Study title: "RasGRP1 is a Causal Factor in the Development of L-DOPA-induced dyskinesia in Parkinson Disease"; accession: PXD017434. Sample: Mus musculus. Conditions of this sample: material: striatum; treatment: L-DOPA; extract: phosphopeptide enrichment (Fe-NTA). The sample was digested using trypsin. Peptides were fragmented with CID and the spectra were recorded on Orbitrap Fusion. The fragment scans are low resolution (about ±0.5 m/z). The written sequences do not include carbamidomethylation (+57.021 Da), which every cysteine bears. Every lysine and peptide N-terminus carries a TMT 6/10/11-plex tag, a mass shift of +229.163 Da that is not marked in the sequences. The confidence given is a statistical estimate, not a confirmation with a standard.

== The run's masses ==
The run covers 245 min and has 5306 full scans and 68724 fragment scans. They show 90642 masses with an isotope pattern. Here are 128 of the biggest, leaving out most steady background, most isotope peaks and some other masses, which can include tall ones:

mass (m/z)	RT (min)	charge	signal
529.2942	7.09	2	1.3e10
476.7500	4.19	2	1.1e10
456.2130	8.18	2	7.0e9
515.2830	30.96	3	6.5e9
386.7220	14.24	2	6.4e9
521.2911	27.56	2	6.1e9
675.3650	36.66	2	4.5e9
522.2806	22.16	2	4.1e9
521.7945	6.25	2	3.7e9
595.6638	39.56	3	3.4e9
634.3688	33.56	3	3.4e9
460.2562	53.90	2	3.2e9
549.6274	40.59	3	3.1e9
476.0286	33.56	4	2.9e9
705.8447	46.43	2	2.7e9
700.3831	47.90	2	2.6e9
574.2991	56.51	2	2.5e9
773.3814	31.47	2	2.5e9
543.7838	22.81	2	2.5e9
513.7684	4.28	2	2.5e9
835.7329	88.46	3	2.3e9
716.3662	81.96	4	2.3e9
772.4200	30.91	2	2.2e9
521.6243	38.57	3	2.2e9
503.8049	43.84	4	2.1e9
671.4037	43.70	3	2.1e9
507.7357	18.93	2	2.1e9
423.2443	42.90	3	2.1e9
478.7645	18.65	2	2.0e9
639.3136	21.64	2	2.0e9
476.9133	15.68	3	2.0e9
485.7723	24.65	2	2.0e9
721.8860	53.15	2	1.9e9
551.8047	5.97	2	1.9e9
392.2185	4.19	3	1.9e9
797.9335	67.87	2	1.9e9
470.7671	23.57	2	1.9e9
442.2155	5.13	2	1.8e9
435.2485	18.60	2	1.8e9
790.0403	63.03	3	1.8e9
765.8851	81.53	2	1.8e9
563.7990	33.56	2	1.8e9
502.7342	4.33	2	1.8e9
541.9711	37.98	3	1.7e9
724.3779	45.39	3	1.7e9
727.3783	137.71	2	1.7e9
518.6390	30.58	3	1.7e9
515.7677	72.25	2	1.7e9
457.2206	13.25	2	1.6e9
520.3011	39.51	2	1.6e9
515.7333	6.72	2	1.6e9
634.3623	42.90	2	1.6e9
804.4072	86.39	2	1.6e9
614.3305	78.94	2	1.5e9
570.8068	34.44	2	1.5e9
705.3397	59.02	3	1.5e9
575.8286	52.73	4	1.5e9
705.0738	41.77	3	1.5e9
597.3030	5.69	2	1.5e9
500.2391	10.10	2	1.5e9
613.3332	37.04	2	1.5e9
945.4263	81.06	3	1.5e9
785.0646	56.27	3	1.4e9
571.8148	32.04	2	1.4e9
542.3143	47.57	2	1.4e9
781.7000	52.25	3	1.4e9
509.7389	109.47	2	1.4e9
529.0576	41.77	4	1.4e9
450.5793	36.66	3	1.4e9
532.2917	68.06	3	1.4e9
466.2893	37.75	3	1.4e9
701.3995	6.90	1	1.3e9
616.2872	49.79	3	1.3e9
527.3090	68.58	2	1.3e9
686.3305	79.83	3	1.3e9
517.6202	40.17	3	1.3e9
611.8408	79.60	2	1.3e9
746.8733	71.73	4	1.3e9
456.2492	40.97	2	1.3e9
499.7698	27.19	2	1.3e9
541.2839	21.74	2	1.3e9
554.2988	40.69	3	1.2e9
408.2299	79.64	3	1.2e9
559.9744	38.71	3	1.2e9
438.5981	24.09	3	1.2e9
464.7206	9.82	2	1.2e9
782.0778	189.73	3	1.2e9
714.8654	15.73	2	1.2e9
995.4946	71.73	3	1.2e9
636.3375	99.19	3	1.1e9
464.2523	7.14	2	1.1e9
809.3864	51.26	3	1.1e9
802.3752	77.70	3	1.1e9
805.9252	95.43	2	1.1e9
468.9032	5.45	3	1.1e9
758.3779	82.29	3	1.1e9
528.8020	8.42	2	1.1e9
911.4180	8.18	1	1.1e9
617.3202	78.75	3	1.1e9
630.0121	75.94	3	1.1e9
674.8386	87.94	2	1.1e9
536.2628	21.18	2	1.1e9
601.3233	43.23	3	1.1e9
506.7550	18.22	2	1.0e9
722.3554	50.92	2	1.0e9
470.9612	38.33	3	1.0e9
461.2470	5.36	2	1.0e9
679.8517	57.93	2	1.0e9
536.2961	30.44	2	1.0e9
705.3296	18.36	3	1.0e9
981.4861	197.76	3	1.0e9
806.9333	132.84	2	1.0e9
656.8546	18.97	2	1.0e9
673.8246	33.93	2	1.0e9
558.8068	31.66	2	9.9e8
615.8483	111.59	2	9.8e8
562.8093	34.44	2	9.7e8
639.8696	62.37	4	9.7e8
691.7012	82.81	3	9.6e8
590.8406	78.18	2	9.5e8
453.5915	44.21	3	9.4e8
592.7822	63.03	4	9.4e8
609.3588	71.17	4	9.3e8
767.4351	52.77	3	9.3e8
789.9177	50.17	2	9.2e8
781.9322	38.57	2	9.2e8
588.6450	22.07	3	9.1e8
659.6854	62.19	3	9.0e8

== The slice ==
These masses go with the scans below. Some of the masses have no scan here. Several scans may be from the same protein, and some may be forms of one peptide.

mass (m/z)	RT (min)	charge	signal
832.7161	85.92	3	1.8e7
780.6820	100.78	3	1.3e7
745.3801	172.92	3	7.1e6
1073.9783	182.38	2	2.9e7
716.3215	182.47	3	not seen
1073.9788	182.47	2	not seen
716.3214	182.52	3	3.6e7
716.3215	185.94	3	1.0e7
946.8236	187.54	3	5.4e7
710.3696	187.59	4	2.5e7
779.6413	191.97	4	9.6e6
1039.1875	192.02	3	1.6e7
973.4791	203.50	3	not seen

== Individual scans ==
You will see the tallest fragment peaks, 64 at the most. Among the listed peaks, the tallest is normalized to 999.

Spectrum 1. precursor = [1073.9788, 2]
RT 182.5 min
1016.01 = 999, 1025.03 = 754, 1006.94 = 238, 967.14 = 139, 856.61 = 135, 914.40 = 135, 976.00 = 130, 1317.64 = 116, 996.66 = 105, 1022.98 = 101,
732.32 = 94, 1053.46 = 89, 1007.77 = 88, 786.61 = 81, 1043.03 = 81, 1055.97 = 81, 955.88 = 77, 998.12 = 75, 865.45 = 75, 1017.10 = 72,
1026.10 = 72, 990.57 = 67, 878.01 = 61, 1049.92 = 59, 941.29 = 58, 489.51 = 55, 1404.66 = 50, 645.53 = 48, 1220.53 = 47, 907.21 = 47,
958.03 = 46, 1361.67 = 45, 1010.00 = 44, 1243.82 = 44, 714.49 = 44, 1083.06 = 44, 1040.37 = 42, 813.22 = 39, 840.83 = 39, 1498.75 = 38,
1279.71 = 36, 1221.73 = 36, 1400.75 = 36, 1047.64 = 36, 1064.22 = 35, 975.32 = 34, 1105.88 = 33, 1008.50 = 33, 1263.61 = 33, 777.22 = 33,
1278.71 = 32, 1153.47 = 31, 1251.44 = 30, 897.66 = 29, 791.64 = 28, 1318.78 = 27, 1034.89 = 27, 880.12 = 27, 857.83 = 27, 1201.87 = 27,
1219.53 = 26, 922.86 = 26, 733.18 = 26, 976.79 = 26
Assignment: SATSS[+79.9663]SPGS[+79.9663]PLHSLETSL
P(correct): 35%
Not ruled out: SATSS[+79.9663]SPGS[+79.9663]PIHSLETSL (25%); SATSSS[+79.9663]PGS[+79.9663]PIHSLETSL (20%); SATS[+79.9663]SSPGS[+79.9663]PIHSLETSL (15%)
Protein: Plasma membrane calcium-transporting ATPase 2 (Atp2b2, Q9R0K7) (or a close relative)
Ion assignments for the first candidate: 489.51 is b3; 645.53 is b5-H3PO4; 732.32 is b6-H3PO4; 733.18 is b6-H3PO4 M+1; 786.61 is y7 or y14^2+; 914.40 is b15^2+; 996.66 is y9; 1025.03 is parent-H3PO4^2+; 1053.46 is b9-H3PO4; 1263.61 is b11-H3PO4; 1317.64 is y12; 1318.78 is y12 M+1; 1361.67 is b11; 1400.75 is b12-H3PO4; 1404.66 is y13; 1498.75 is b12

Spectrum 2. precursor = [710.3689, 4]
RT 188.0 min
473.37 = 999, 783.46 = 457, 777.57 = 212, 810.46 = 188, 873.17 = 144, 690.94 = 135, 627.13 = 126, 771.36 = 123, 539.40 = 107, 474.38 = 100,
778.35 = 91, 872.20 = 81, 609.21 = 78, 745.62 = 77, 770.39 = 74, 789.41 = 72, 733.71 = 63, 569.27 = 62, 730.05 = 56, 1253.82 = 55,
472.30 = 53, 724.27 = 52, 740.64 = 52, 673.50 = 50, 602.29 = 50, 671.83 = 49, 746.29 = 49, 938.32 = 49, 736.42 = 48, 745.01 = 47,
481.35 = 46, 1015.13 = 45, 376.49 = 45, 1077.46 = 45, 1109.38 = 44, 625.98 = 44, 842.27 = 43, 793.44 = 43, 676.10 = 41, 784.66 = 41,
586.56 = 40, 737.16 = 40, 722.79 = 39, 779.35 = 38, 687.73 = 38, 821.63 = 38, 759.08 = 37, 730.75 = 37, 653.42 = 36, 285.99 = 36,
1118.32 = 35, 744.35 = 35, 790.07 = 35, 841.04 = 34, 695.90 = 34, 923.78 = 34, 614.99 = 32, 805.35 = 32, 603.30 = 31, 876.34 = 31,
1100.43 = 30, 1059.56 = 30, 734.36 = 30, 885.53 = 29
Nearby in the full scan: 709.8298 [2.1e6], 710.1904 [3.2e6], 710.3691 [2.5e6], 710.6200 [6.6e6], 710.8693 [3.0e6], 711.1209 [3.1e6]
Assignment: SAPS[+79.9663]SAPSTPLSTDAPEFLSIPK
P(correct): 30%
Not ruled out: SAPSS[+79.9663]APSTPLSTDAPEFLSIPK (25%); S[+79.9663]APSSAPSTPLSTDAPEFLSIPK (20%); SAPSSAPST[+79.9663]PLSTDAPEFLSIPK (10%)
Positional isomers that this scan does not fully resolve.
Protein: Cytoplasmic phosphatidylinositol transfer protein 1 (Pitpnc1, Q8K4R4)
Ion assignments for the first candidate: 473.37 is y2; 474.38 is y2 M+1; 586.56 is y3; 653.42 is b11^2+; 810.46 is b6; 872.20 is y14^2+; 1015.13 is y17^2+

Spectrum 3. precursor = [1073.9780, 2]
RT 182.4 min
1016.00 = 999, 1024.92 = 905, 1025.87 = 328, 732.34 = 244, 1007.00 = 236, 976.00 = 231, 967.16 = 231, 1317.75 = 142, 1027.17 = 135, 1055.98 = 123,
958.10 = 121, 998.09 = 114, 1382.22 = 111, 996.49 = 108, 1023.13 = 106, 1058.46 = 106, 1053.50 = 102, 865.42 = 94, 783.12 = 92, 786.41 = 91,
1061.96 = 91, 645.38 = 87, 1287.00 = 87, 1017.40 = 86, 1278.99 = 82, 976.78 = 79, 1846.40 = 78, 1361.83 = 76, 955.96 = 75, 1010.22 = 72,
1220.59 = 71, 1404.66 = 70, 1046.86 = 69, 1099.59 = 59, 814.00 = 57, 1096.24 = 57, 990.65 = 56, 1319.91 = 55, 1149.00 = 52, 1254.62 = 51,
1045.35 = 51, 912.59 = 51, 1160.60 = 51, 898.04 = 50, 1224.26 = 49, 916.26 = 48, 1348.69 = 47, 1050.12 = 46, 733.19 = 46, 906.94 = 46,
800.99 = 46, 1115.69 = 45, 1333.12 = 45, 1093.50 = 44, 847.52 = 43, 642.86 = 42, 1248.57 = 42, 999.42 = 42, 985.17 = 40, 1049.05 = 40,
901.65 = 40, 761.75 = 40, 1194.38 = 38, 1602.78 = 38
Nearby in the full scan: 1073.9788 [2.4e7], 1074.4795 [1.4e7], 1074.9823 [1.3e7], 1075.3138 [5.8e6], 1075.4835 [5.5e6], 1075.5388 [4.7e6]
Assignment: S[+79.9663]ATSSSPGS[+79.9663]PIHSLETSL
P(correct): 40%
Not ruled out: SATSS[+79.9663]SPGS[+79.9663]PLHSLETSL (15%); SATSSS[+79.9663]PGS[+79.9663]PIHSLETSL (10%); SATSS[+79.9663]SPGS[+79.9663]PIHSLETSL (10%)
Protein: Plasma membrane calcium-transporting ATPase 2 (Atp2b2, Q9R0K7) (or a close relative), if the peptide is right
Ion assignments for the first candidate: 645.38 is b5-H3PO4; 732.34 is b6-H3PO4; 733.19 is b6-H3PO4 M+1; 786.41 is y7; 800.99 is b14-H3PO4^2+; 865.42 is b15-H3PO4^2+; 996.49 is y9; 1024.92 is parent-H3PO4^2+; 1053.50 is b9-H3PO4; 1248.57 is b10; 1317.75 is y12; 1404.66 is y13

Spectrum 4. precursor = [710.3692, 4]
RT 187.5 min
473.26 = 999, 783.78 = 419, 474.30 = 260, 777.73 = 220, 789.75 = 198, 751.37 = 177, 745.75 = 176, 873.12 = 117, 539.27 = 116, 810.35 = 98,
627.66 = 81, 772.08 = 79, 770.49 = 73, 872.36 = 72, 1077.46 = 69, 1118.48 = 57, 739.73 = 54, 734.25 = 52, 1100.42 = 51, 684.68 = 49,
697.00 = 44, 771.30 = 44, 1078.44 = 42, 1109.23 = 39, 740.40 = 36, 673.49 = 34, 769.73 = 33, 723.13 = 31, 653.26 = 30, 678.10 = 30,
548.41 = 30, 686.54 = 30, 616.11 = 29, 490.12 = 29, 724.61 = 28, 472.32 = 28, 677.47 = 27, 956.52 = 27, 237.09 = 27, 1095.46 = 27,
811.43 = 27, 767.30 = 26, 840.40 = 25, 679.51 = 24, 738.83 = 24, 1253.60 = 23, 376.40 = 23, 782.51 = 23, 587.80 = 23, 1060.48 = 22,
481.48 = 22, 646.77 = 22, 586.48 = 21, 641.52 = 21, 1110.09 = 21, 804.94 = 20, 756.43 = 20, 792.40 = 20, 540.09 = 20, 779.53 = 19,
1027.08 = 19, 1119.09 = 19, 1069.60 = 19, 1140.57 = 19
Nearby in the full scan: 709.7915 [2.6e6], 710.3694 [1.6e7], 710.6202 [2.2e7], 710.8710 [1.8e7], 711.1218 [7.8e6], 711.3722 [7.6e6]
Assignment: SAPS[+79.9663]SAPSTPLSTDAPEFLSIPK
P(correct): 45%
Not ruled out: S[+79.9663]APSSAPSTPLSTDAPEFLSIPK (25%); SAPSS[+79.9663]APSTPLSTDAPEFLSIPK (20%)
Positional isomers that this scan does not fully resolve.
Protein: Cytoplasmic phosphatidylinositol transfer protein 1 (Pitpnc1, Q8K4R4)
Ion assignments for the first candidate: 376.40 is y1; 473.26 is y2; 474.30 is y2 M+1; 586.48 is y3; 653.26 is b11^2+; 697.00 is b12^2+; 792.40 is b6-H2O; 804.94 is b14^2+; 810.35 is b6; 811.43 is b6 M+1; 1077.46 is b9-H2O; 1078.44 is b9-H2O M+1; 1095.46 is b9

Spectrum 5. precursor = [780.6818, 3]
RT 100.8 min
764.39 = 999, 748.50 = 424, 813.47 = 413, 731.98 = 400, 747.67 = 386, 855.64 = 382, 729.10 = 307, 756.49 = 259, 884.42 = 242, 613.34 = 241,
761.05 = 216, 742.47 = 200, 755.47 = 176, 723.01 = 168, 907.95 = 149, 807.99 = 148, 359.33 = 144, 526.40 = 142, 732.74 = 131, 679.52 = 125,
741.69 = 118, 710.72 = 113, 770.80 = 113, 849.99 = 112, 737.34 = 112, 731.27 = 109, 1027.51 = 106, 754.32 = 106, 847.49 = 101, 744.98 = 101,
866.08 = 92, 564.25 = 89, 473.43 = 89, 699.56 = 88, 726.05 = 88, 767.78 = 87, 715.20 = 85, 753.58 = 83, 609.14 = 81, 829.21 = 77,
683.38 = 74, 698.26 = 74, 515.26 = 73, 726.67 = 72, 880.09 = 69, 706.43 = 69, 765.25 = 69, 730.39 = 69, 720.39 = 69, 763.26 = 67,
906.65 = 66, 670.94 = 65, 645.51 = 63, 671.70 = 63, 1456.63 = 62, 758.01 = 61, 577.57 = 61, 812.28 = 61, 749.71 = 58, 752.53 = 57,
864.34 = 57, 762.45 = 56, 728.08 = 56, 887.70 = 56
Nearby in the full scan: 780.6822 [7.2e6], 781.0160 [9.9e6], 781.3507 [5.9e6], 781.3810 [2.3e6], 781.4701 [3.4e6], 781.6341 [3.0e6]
Assignment: QSS[+79.9663]VTSQSQDVASLSS[+79.9663]PSR
P(correct): 35%
Not ruled out: QSSVTS[+79.9663]QSQDVASLSS[+79.9663]PSR (15%); QSSVT[+79.9663]SQSQDVASLSS[+79.9663]PSR (15%); QS[+79.9663]SVTSQSQDVASLSS[+79.9663]PSR (10%)
Positional isomers that this scan does not fully resolve.
Protein: Calcium-transporting ATPase (Atp2b2, S4R1C4), if the peptide is right
Ion assignments for the first candidate: 359.33 is y3; 515.26 is y5-H3PO4; 526.40 is y4; 613.34 is y5; 679.52 is b10^2+; 729.10 is b11^2+; 748.50 is parent-H3PO4^3+; 755.47 is b12-H2O^2+; 764.39 is b12^2+; 807.99 is b13^2+; 813.47 is y7; 855.64 is b14-H2O^2+; 884.42 is y8; 907.95 is b15^2+; 1027.51 is b7; 1456.63 is b11

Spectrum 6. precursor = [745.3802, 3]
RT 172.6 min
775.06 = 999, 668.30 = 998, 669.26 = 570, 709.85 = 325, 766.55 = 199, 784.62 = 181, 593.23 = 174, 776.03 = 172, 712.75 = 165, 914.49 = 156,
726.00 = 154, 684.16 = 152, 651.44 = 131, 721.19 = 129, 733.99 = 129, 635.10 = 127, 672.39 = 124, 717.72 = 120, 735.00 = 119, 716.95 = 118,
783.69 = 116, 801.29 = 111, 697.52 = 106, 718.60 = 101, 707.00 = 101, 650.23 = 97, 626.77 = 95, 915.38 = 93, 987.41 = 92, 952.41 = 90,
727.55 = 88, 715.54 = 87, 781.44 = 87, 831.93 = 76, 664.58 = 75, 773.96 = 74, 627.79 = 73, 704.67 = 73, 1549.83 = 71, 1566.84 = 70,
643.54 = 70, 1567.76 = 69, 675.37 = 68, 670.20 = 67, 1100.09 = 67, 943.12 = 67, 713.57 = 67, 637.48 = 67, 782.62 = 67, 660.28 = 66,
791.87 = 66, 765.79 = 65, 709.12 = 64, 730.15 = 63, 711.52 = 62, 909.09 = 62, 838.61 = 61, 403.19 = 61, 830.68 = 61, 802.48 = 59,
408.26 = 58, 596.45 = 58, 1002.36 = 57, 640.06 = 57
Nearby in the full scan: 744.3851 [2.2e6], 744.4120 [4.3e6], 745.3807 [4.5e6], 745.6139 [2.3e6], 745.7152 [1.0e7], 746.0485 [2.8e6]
Assignment: VSLSNALSS[+79.9663]PTSLPPAAAGQG
P(correct): 65%
Not ruled out: VSLSNALS[+79.9663]SPTSLPPAAAGQG (15%); VSLSNALSSPT[+79.9663]SLPPAAAGQG (5%)
Positional isomers that this scan does not fully resolve.
Protein: Calcium-transporting ATPase (Atp2b2, S4R1C4)
Ion assignments for the first candidate: 403.19 is y5; 635.10 is b11-H3PO4^2+; 650.23 is y8-H2O; 668.30 is y8; 669.26 is y8 M+1; 684.16 is b11^2+; 712.75 is parent-H3PO4^3+; 727.55 is b12^2+; 775.06 is b13-H2O^2+; 781.44 is y9; 783.69 is b14-H3PO4^2+ or b13^2+; 801.29 is b6; 802.48 is b6 M+1; 831.93 is b15-H3PO4^2+; 914.49 is b7; 915.38 is b7 M+1; 943.12 is b17-H2O^2+; 952.41 is b17^2+ or y11-NH3; 987.41 is b18^2+; 1566.84 is b13; 1567.76 is b13 M+1

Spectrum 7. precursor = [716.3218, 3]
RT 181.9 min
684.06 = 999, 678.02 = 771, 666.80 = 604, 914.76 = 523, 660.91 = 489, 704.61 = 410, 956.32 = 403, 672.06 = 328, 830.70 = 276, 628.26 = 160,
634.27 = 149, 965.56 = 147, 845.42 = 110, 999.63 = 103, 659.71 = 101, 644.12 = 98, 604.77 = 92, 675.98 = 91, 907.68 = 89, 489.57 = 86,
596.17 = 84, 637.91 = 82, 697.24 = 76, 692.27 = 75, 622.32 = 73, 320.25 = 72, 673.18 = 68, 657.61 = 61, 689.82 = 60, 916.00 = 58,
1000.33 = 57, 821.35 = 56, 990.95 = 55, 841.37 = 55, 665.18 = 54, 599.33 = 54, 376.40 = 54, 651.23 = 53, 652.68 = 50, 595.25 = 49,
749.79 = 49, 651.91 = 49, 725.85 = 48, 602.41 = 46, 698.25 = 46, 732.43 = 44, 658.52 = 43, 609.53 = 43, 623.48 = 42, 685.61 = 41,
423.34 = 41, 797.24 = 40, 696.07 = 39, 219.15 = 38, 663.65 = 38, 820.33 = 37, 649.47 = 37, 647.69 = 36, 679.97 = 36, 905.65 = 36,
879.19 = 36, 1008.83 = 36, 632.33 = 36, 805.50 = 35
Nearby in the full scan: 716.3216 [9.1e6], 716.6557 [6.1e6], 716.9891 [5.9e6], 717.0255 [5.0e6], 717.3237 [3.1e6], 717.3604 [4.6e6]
Assignment: SATSSS[+79.9663]PGS[+79.9663]PIHSLETSL
P(correct): 35%
Not ruled out: SATS[+79.9663]SSPGS[+79.9663]PIHSLETSL (15%); S[+79.9663]ATSSSPGS[+79.9663]PIHSLETSL (15%); SATSS[+79.9663]SPGS[+79.9663]PIHSLETSL (5%)
Positional isomers that this scan does not fully resolve.
Protein: Plasma membrane calcium-transporting ATPase 2 (Atp2b2, Q9R0K7) (or a close relative), if the peptide is right
Ion assignments for the first candidate: 219.15 is y2; 320.25 is y3; 649.47 is y6; 659.71 is y12^2+; 684.06 is parent-H3PO4^3+; 732.43 is b6-H3PO4; 749.79 is b12^2+; 914.76 is b15^2+; 999.63 is b17-H2O^2+

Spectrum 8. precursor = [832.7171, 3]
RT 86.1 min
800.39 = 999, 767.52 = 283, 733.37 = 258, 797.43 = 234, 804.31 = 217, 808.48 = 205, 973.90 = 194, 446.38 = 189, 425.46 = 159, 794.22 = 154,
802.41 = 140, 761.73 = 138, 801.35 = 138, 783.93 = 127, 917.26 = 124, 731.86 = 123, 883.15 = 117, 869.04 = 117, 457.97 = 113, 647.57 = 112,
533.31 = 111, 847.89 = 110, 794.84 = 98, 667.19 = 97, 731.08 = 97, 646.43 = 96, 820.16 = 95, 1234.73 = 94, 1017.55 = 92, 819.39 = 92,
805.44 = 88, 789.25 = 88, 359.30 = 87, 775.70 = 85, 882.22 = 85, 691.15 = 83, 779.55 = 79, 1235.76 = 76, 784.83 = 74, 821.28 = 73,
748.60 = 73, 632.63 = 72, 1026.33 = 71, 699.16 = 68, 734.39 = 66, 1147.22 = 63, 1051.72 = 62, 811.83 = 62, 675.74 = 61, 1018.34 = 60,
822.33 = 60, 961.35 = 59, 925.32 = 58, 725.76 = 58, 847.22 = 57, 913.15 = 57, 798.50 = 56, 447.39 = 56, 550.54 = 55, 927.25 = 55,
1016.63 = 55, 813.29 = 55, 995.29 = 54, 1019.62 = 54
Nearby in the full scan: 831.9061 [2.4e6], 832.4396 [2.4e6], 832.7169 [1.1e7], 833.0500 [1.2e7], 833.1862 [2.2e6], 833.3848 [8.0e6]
Assignment: RQSSVTS[+79.9663]QS[+79.9663]QDVASLSSPSR
P(correct): 15%
Not ruled out: RQS[+79.9663]S[+79.9663]VTSQSQDVASLSSPSR (15%); RQSS[+79.9663]VTS[+79.9663]QSQDVASLSSPSR (10%); RQSS[+79.9663]VTSQS[+79.9663]QDVASLSSPSR (10%)
Positional isomers that this scan does not fully resolve.
Protein: Calcium-transporting ATPase (Atp2b2, S4R1C4), if the peptide is right
Ion assignments for the first candidate: 359.30 is y3; 446.38 is y4; 447.39 is y4 M+1; 533.31 is y5; 646.43 is y6; 691.15 is b10-H3PO4^2+; 733.37 is y7; 734.39 is y7 M+1; 748.60 is b11-H3PO4^2+; 797.43 is b11^2+; 800.39 is parent-H3PO4^3+; 804.31 is y8; 805.44 is y8 M+1

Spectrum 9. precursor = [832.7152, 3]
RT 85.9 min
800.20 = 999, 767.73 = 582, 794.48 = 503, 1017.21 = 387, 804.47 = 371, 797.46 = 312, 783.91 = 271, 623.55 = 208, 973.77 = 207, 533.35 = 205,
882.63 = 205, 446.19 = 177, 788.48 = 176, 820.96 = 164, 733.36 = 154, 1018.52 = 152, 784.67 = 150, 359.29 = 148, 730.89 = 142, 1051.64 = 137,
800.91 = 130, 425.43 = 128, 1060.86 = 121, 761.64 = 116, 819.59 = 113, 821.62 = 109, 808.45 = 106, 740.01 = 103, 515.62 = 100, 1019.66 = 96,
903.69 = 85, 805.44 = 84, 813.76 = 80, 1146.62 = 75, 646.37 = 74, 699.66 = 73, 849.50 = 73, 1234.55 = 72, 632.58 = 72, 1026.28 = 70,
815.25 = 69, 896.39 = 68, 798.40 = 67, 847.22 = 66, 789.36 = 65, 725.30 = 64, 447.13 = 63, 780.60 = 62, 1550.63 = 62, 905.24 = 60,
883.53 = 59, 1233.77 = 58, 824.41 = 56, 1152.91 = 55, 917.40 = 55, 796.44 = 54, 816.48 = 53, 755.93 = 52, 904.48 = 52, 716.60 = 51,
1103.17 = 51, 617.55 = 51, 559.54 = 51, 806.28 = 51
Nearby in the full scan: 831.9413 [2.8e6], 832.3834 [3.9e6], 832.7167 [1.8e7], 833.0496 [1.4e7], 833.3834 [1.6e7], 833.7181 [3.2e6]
Assignment: RQS[+79.9663]S[+79.9663]VTSQSQDVASLSSPSR
P(correct): 35%
Not ruled out: RQS[+79.9663]SVTS[+79.9663]QSQDVASLSSPSR (15%); RQSSVT[+79.9663]S[+79.9663]QSQDVASLSSPSR (10%); RQSS[+79.9663]VTS[+79.9663]QSQDVASLSSPSR (10%)
Positional isomers that this scan does not fully resolve.
Protein: Calcium-transporting ATPase (Atp2b2, S4R1C4), if the peptide is right
Ion assignments for the first candidate: 359.29 is y3; 425.43 is b5-H3PO4^2+; 446.19 is y4; 447.13 is y4 M+1; 533.35 is y5; 617.55 is y12^2+; 646.37 is y6; 730.89 is b10-H2O^2+; 733.36 is y7; 740.01 is b10^2+; 788.48 is b11-H2O^2+; 797.46 is b11^2+; 800.20 is parent-H3PO4^3+; 804.47 is y8; 805.44 is y8 M+1; 849.50 is b5-H3PO4; 882.63 is b13^2+; 903.69 is y9; 1017.21 is b16-H2O^2+; 1018.52 is y10; 1019.66 is y10 M+1; 1146.62 is y11; 1233.77 is y12

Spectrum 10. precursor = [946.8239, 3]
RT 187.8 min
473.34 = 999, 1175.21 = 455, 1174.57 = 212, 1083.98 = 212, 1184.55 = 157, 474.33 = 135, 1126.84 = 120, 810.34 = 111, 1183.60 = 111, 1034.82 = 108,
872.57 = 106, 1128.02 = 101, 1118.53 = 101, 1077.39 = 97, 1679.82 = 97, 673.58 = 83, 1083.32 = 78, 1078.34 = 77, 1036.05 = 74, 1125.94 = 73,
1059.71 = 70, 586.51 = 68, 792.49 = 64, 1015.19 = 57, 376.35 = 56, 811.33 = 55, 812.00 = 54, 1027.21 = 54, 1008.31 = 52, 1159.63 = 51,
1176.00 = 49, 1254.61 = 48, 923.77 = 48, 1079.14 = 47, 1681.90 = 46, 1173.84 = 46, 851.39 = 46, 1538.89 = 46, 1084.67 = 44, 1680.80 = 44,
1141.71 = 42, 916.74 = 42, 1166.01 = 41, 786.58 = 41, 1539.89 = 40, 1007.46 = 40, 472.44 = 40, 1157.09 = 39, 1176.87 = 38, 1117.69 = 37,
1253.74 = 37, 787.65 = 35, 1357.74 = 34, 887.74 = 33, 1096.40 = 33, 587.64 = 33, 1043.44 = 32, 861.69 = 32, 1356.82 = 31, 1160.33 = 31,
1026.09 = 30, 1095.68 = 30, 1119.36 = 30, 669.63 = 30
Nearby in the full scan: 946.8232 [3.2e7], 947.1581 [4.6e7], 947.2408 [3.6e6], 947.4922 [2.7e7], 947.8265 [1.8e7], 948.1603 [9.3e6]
Assignment: SAPS[+79.9663]SAPSTPLSTDAPEFLSIPK
P(correct): 55%
Not ruled out: SAPSS[+79.9663]APSTPLSTDAPEFLSIPK (25%); S[+79.9663]APSSAPSTPLSTDAPEFLSIPK (10%)
Positional isomers that this scan does not fully resolve.
Protein: Cytoplasmic phosphatidylinositol transfer protein 1 (Pitpnc1, Q8K4R4)
Ion assignments for the first candidate: 376.35 is y1; 473.34 is y2; 474.33 is y2 M+1; 586.51 is y3; 587.64 is y3 M+1; 673.58 is y4; 786.58 is y5; 792.49 is b6-H2O; 810.34 is b6; 811.33 is b6 M+1; 872.57 is y14^2+; 1015.19 is y17^2+; 1027.21 is b18^2+; 1034.82 is b19-H3PO4^2+; 1083.98 is b19^2+; 1095.68 is b9; 1126.84 is b20^2+; 1141.71 is y8-H2O; 1159.63 is y8; 1174.57 is b10-H2O; 1183.60 is b21^2+; 1679.82 is b15; 1680.80 is b15 M+1

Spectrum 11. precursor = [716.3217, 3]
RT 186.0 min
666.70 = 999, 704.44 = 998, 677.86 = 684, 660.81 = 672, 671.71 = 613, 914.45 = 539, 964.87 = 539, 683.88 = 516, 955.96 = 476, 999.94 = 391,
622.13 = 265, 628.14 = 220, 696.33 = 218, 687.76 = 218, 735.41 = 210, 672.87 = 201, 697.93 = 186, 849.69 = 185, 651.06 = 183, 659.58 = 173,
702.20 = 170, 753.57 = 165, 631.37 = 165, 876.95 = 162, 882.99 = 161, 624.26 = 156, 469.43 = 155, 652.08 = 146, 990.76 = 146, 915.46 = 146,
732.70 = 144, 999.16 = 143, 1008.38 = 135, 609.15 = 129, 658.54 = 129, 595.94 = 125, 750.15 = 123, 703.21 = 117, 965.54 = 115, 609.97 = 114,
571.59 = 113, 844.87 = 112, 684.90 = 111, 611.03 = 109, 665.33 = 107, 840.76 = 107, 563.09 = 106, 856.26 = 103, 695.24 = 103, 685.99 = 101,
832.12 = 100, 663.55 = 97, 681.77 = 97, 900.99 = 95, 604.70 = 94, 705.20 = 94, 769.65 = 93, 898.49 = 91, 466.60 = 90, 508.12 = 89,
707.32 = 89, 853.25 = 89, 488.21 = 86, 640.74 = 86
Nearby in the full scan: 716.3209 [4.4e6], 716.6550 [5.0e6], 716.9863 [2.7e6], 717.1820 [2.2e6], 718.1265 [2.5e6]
Assignment: SATSSSPGS[+79.9663]PIHS[+79.9663]LETSL
P(correct): 35%
Not ruled out: SATSSS[+79.9663]PGS[+79.9663]PIHSLETSL (20%); SATSSSPGS[+79.9663]PIHSLET[+79.9663]SL (10%); SATSSS[+79.9663]PGSPIHS[+79.9663]LETSL (5%)
Positional isomers that this scan does not fully resolve.
Protein: Plasma membrane calcium-transporting ATPase 2 (Atp2b2, Q9R0K7) (or a close relative), if the peptide is right
Ion assignments for the first candidate: 631.37 is y6-H3PO4; 651.06 is y11^2+; 660.81 is b12-H3PO4^2+; 683.88 is parent-H3PO4^3+; 914.45 is b15^2+; 955.96 is b16-H2O^2+; 964.87 is b16^2+

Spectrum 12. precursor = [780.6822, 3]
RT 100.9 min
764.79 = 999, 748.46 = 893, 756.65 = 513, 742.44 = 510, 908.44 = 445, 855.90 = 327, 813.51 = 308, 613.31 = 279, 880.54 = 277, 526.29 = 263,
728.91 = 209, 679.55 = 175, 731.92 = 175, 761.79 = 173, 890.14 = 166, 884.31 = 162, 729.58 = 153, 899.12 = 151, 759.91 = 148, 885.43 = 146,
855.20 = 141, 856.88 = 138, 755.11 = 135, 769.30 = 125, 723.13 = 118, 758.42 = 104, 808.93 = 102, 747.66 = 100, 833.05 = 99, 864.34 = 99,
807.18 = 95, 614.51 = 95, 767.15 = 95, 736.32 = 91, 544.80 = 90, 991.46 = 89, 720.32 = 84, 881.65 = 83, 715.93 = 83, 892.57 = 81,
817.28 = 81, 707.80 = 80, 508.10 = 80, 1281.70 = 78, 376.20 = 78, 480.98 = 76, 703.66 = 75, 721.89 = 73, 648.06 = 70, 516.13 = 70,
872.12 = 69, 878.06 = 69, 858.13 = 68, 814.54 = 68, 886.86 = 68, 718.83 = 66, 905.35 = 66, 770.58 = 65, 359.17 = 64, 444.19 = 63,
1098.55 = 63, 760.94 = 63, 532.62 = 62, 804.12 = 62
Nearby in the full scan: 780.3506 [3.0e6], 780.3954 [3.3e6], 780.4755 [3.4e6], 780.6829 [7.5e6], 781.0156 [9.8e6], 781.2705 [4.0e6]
Assignment: QSSVTS[+79.9663]QSQDVASLSS[+79.9663]PSR
P(correct): 40%
Not ruled out: QSSVTSQS[+79.9663]QDVASLSS[+79.9663]PSR (15%); QSSVT[+79.9663]SQSQDVASLSS[+79.9663]PSR (15%); QSSVTS[+79.9663]QSQDVASLSSPS[+79.9663]R (5%)
Positional isomers that this scan does not fully resolve.
Protein: Calcium-transporting ATPase (Atp2b2, S4R1C4), if the peptide is right
Ion assignments for the first candidate: 359.17 is y3; 508.10 is y4-H2O; 526.29 is y4; 613.31 is y5 or b4-H2O; 679.55 is b10^2+; 728.91 is b11^2+; 748.46 is parent-H3PO4^3+; 764.79 is b12^2+; 813.51 is y7; 814.54 is y7 M+1; 864.34 is b14^2+; 884.31 is y8; 1098.55 is y10

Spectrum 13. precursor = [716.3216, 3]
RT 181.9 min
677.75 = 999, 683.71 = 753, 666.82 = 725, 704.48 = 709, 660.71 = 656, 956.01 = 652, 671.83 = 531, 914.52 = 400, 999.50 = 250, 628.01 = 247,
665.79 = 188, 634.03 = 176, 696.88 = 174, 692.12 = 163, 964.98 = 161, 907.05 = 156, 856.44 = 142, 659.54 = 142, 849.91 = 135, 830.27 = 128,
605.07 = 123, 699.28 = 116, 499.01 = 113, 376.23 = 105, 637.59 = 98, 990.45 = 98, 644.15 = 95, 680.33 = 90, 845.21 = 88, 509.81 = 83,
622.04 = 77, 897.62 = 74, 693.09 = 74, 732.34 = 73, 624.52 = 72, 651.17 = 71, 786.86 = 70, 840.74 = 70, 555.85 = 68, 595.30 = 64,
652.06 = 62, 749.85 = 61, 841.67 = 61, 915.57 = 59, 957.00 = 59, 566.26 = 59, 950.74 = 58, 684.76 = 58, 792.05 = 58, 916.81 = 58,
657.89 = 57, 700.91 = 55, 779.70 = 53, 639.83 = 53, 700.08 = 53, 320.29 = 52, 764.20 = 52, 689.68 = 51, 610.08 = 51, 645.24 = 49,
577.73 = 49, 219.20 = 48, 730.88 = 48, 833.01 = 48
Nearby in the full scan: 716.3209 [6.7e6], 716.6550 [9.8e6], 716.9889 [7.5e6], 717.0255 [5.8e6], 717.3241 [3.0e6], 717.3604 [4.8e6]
Assignment: SATSSS[+79.9663]PGS[+79.9663]PIHSLETSL
P(correct): 25%
Not ruled out: SATS[+79.9663]SSPGS[+79.9663]PIHSLETSL (20%); SAT[+79.9663]SSSPGS[+79.9663]PIHSLETSL (15%); S[+79.9663]ATSSSPGS[+79.9663]PIHSLETSL (15%)
Positional isomers that this scan does not fully resolve.
Protein: Plasma membrane calcium-transporting ATPase 2 (Atp2b2, Q9R0K7) (or a close relative), if the peptide is right
Ion assignments for the first candidate: 219.20 is y2; 320.29 is y3; 499.01 is y9^2+; 659.54 is y12^2+; 683.71 is parent-H3PO4^3+; 700.91 is b12-H3PO4^2+; 732.34 is b6-H3PO4; 749.85 is b12^2+; 830.27 is b6; 849.91 is b14^2+; 907.05 is y17-H2O^2+; 914.52 is b15^2+; 956.01 is b16-H2O^2+; 964.98 is b16^2+; 999.50 is b17-H2O^2+

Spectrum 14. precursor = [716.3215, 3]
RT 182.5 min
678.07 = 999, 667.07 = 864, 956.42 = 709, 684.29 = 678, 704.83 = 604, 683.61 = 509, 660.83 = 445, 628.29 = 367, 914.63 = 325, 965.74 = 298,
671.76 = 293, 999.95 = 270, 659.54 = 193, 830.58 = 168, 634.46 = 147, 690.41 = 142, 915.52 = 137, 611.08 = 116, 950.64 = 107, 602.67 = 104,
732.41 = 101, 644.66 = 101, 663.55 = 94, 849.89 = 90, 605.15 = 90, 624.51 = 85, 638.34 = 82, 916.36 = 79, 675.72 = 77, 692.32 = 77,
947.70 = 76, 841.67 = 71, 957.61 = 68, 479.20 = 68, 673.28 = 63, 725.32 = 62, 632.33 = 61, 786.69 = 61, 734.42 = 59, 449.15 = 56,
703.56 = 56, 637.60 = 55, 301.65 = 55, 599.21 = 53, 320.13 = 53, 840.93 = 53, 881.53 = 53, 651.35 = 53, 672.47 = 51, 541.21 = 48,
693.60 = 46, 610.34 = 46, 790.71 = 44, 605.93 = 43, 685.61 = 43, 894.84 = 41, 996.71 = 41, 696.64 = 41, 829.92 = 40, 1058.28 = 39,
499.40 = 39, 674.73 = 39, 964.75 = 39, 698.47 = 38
Assignment: SATSSS[+79.9663]PGS[+79.9663]PIHSLETSL
P(correct): 35%
Not ruled out: S[+79.9663]ATSSSPGS[+79.9663]PIHSLETSL (25%); SATS[+79.9663]SSPGS[+79.9663]PIHSLETSL (15%); SAT[+79.9663]SSSPGS[+79.9663]PIHSLETSL (10%)
Positional isomers that this scan does not fully resolve.
Protein: Plasma membrane calcium-transporting ATPase 2 (Atp2b2, Q9R0K7) (or a close relative)
Ion assignments for the first candidate: 320.13 is y3; 449.15 is y4; 610.34 is y12-H3PO4^2+; 611.08 is y11^2+; 659.54 is y12^2+; 663.55 is b5; 683.61 is parent-H3PO4^3+; 732.41 is b6-H3PO4; 829.92 is y15^2+; 849.89 is b14^2+; 881.53 is y8-H2O; 914.63 is b15^2+; 996.71 is y9

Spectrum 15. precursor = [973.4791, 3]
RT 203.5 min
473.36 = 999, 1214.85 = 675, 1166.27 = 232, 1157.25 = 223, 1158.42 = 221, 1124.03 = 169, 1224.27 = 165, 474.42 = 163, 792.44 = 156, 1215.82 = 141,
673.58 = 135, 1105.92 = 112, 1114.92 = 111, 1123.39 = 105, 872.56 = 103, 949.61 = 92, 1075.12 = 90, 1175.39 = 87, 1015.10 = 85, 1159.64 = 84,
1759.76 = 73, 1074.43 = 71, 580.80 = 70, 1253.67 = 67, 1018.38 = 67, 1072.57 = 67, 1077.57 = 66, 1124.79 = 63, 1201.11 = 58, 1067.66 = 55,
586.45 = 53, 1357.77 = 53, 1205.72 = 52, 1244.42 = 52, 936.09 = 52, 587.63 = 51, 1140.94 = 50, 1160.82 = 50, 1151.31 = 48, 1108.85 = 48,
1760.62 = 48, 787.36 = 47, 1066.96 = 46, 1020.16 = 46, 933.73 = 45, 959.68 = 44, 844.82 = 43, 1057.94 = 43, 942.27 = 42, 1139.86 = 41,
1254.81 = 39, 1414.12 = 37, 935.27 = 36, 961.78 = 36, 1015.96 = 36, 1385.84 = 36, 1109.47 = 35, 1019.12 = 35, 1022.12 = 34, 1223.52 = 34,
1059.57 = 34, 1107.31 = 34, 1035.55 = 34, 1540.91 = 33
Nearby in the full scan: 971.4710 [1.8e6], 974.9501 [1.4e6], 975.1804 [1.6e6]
Assignment: SAPS[+79.9663]S[+79.9663]APSTPLSTDAPEFLSIPK
P(correct): 40%
Not ruled out: S[+79.9663]APSS[+79.9663]APSTPLSTDAPEFLSIPK (25%); S[+79.9663]APS[+79.9663]SAPSTPLSTDAPEFLSIPK (15%)
Positional isomers that this scan does not fully resolve.
Protein: Cytoplasmic phosphatidylinositol transfer protein 1 (Pitpnc1, Q8K4R4)
Ion assignments for the first candidate: 473.36 is y2; 474.42 is y2 M+1; 586.45 is y3; 673.58 is y4 or y10^2+; 787.36 is b13^2+; 792.44 is b6-H3PO4; 844.82 is b14^2+; 872.56 is y14^2+; 933.73 is y6; 1015.10 is y17^2+; 1057.94 is b18-H2O^2+; 1066.96 is b18^2+; 1074.43 is b8; 1077.57 is b9-H3PO4; 1114.92 is b19-H2O^2+ or b19-NH3^2+; 1123.39 is b19^2+; 1175.39 is b9; 1214.85 is b21-H2O^2+; 1759.76 is b15; 1760.62 is b15 M+1

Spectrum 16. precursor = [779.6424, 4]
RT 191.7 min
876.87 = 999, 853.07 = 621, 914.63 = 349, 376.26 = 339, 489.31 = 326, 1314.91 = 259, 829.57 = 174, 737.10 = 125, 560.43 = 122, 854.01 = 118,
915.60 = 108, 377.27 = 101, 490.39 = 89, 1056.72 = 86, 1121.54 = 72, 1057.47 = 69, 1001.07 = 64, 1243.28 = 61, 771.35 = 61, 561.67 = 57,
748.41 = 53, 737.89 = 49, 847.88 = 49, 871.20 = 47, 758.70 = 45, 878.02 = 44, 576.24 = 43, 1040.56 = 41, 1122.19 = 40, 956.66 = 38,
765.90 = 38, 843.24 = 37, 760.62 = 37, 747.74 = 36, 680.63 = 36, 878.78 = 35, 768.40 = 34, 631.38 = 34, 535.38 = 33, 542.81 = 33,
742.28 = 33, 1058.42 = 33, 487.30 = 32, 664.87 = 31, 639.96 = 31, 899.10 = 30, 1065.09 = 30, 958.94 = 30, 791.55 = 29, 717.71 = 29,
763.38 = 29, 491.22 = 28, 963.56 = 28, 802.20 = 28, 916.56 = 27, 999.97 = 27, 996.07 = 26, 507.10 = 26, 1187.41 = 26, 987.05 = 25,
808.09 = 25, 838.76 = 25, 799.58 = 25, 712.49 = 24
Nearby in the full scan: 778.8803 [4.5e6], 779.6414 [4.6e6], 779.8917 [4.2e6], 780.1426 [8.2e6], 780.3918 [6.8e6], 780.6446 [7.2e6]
Assignment: IEDSQPHIPLIDDT[+79.9663]DLEEDAALK
P(correct): 98%
Protein: Plasma membrane calcium-transporting ATPase 2 (Atp2b2, Q9R0K7)
Ion assignments: 376.26 is y1; 377.27 is y1 M+1; 489.31 is y2; 490.39 is y2 M+1; 560.43 is y3; 631.38 is y4; 737.10 is b11^2+; 999.97 is b15^2+; 1040.56 is y16^2+; 1056.72 is b16^2+; 1243.28 is b19^2+

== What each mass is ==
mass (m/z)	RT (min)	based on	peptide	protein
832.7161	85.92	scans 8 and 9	RQS[+79.9663]S[+79.9663]VTSQSQDVASLSSPSR (only a guess)	Atp2b2, if the peptide is right
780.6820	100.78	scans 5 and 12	QSSVTS[+79.9663]QSQDVASLSS[+79.9663]PSR (only a guess)	Atp2b2, if the peptide is right
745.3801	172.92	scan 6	VSLSNALSS[+79.9663]PTSLPPAAAGQG (site uncertain)	Atp2b2
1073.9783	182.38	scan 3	S[+79.9663]ATSSSPGS[+79.9663]PIHSLETSL (only a guess)	Atp2b2 (or a close relative), if the peptide is right
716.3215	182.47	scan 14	SATSSS[+79.9663]PGS[+79.9663]PIHSLETSL (site uncertain)	Atp2b2 (or a close relative)
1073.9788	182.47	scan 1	SATSS[+79.9663]SPGS[+79.9663]PLHSLETSL (site uncertain)	Atp2b2 (or a close relative)
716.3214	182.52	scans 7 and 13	SATSSS[+79.9663]PGS[+79.9663]PIHSLETSL (only a guess)	Atp2b2 (or a close relative), if the peptide is right
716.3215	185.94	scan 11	SATSSSPGS[+79.9663]PIHS[+79.9663]LETSL (only a guess)	Atp2b2 (or a close relative), if the peptide is right
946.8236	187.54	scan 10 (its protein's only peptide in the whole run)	SAPS[+79.9663]SAPSTPLSTDAPEFLSIPK (site uncertain)	Pitpnc1 (rests on one peptide)
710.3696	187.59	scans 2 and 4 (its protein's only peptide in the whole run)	SAPS[+79.9663]SAPSTPLSTDAPEFLSIPK (site uncertain)	Pitpnc1 (rests on one peptide)
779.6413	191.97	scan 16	IEDSQPHIPLIDDT[+79.9663]DLEEDAALK	Atp2b2
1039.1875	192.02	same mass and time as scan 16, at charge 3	IEDSQPHIPLIDDT[+79.9663]DLEEDAALK	Atp2b2
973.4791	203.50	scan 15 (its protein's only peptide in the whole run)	SAPS[+79.9663]S[+79.9663]APSTPLSTDAPEFLSIPK (site uncertain)	Pitpnc1 (rests on one peptide)

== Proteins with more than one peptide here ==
- Scans 1, 14 and 16: 3 peptides of Plasma membrane calcium-transporting ATPase 2 (Atp2b2, Q9R0K7). These scans cover residues 1130-1152 and 1181-1198 of its 1198 residues. 2 of the peptides could also come from a close relative. Scans 3, 7, 11 and 13 may belong here too.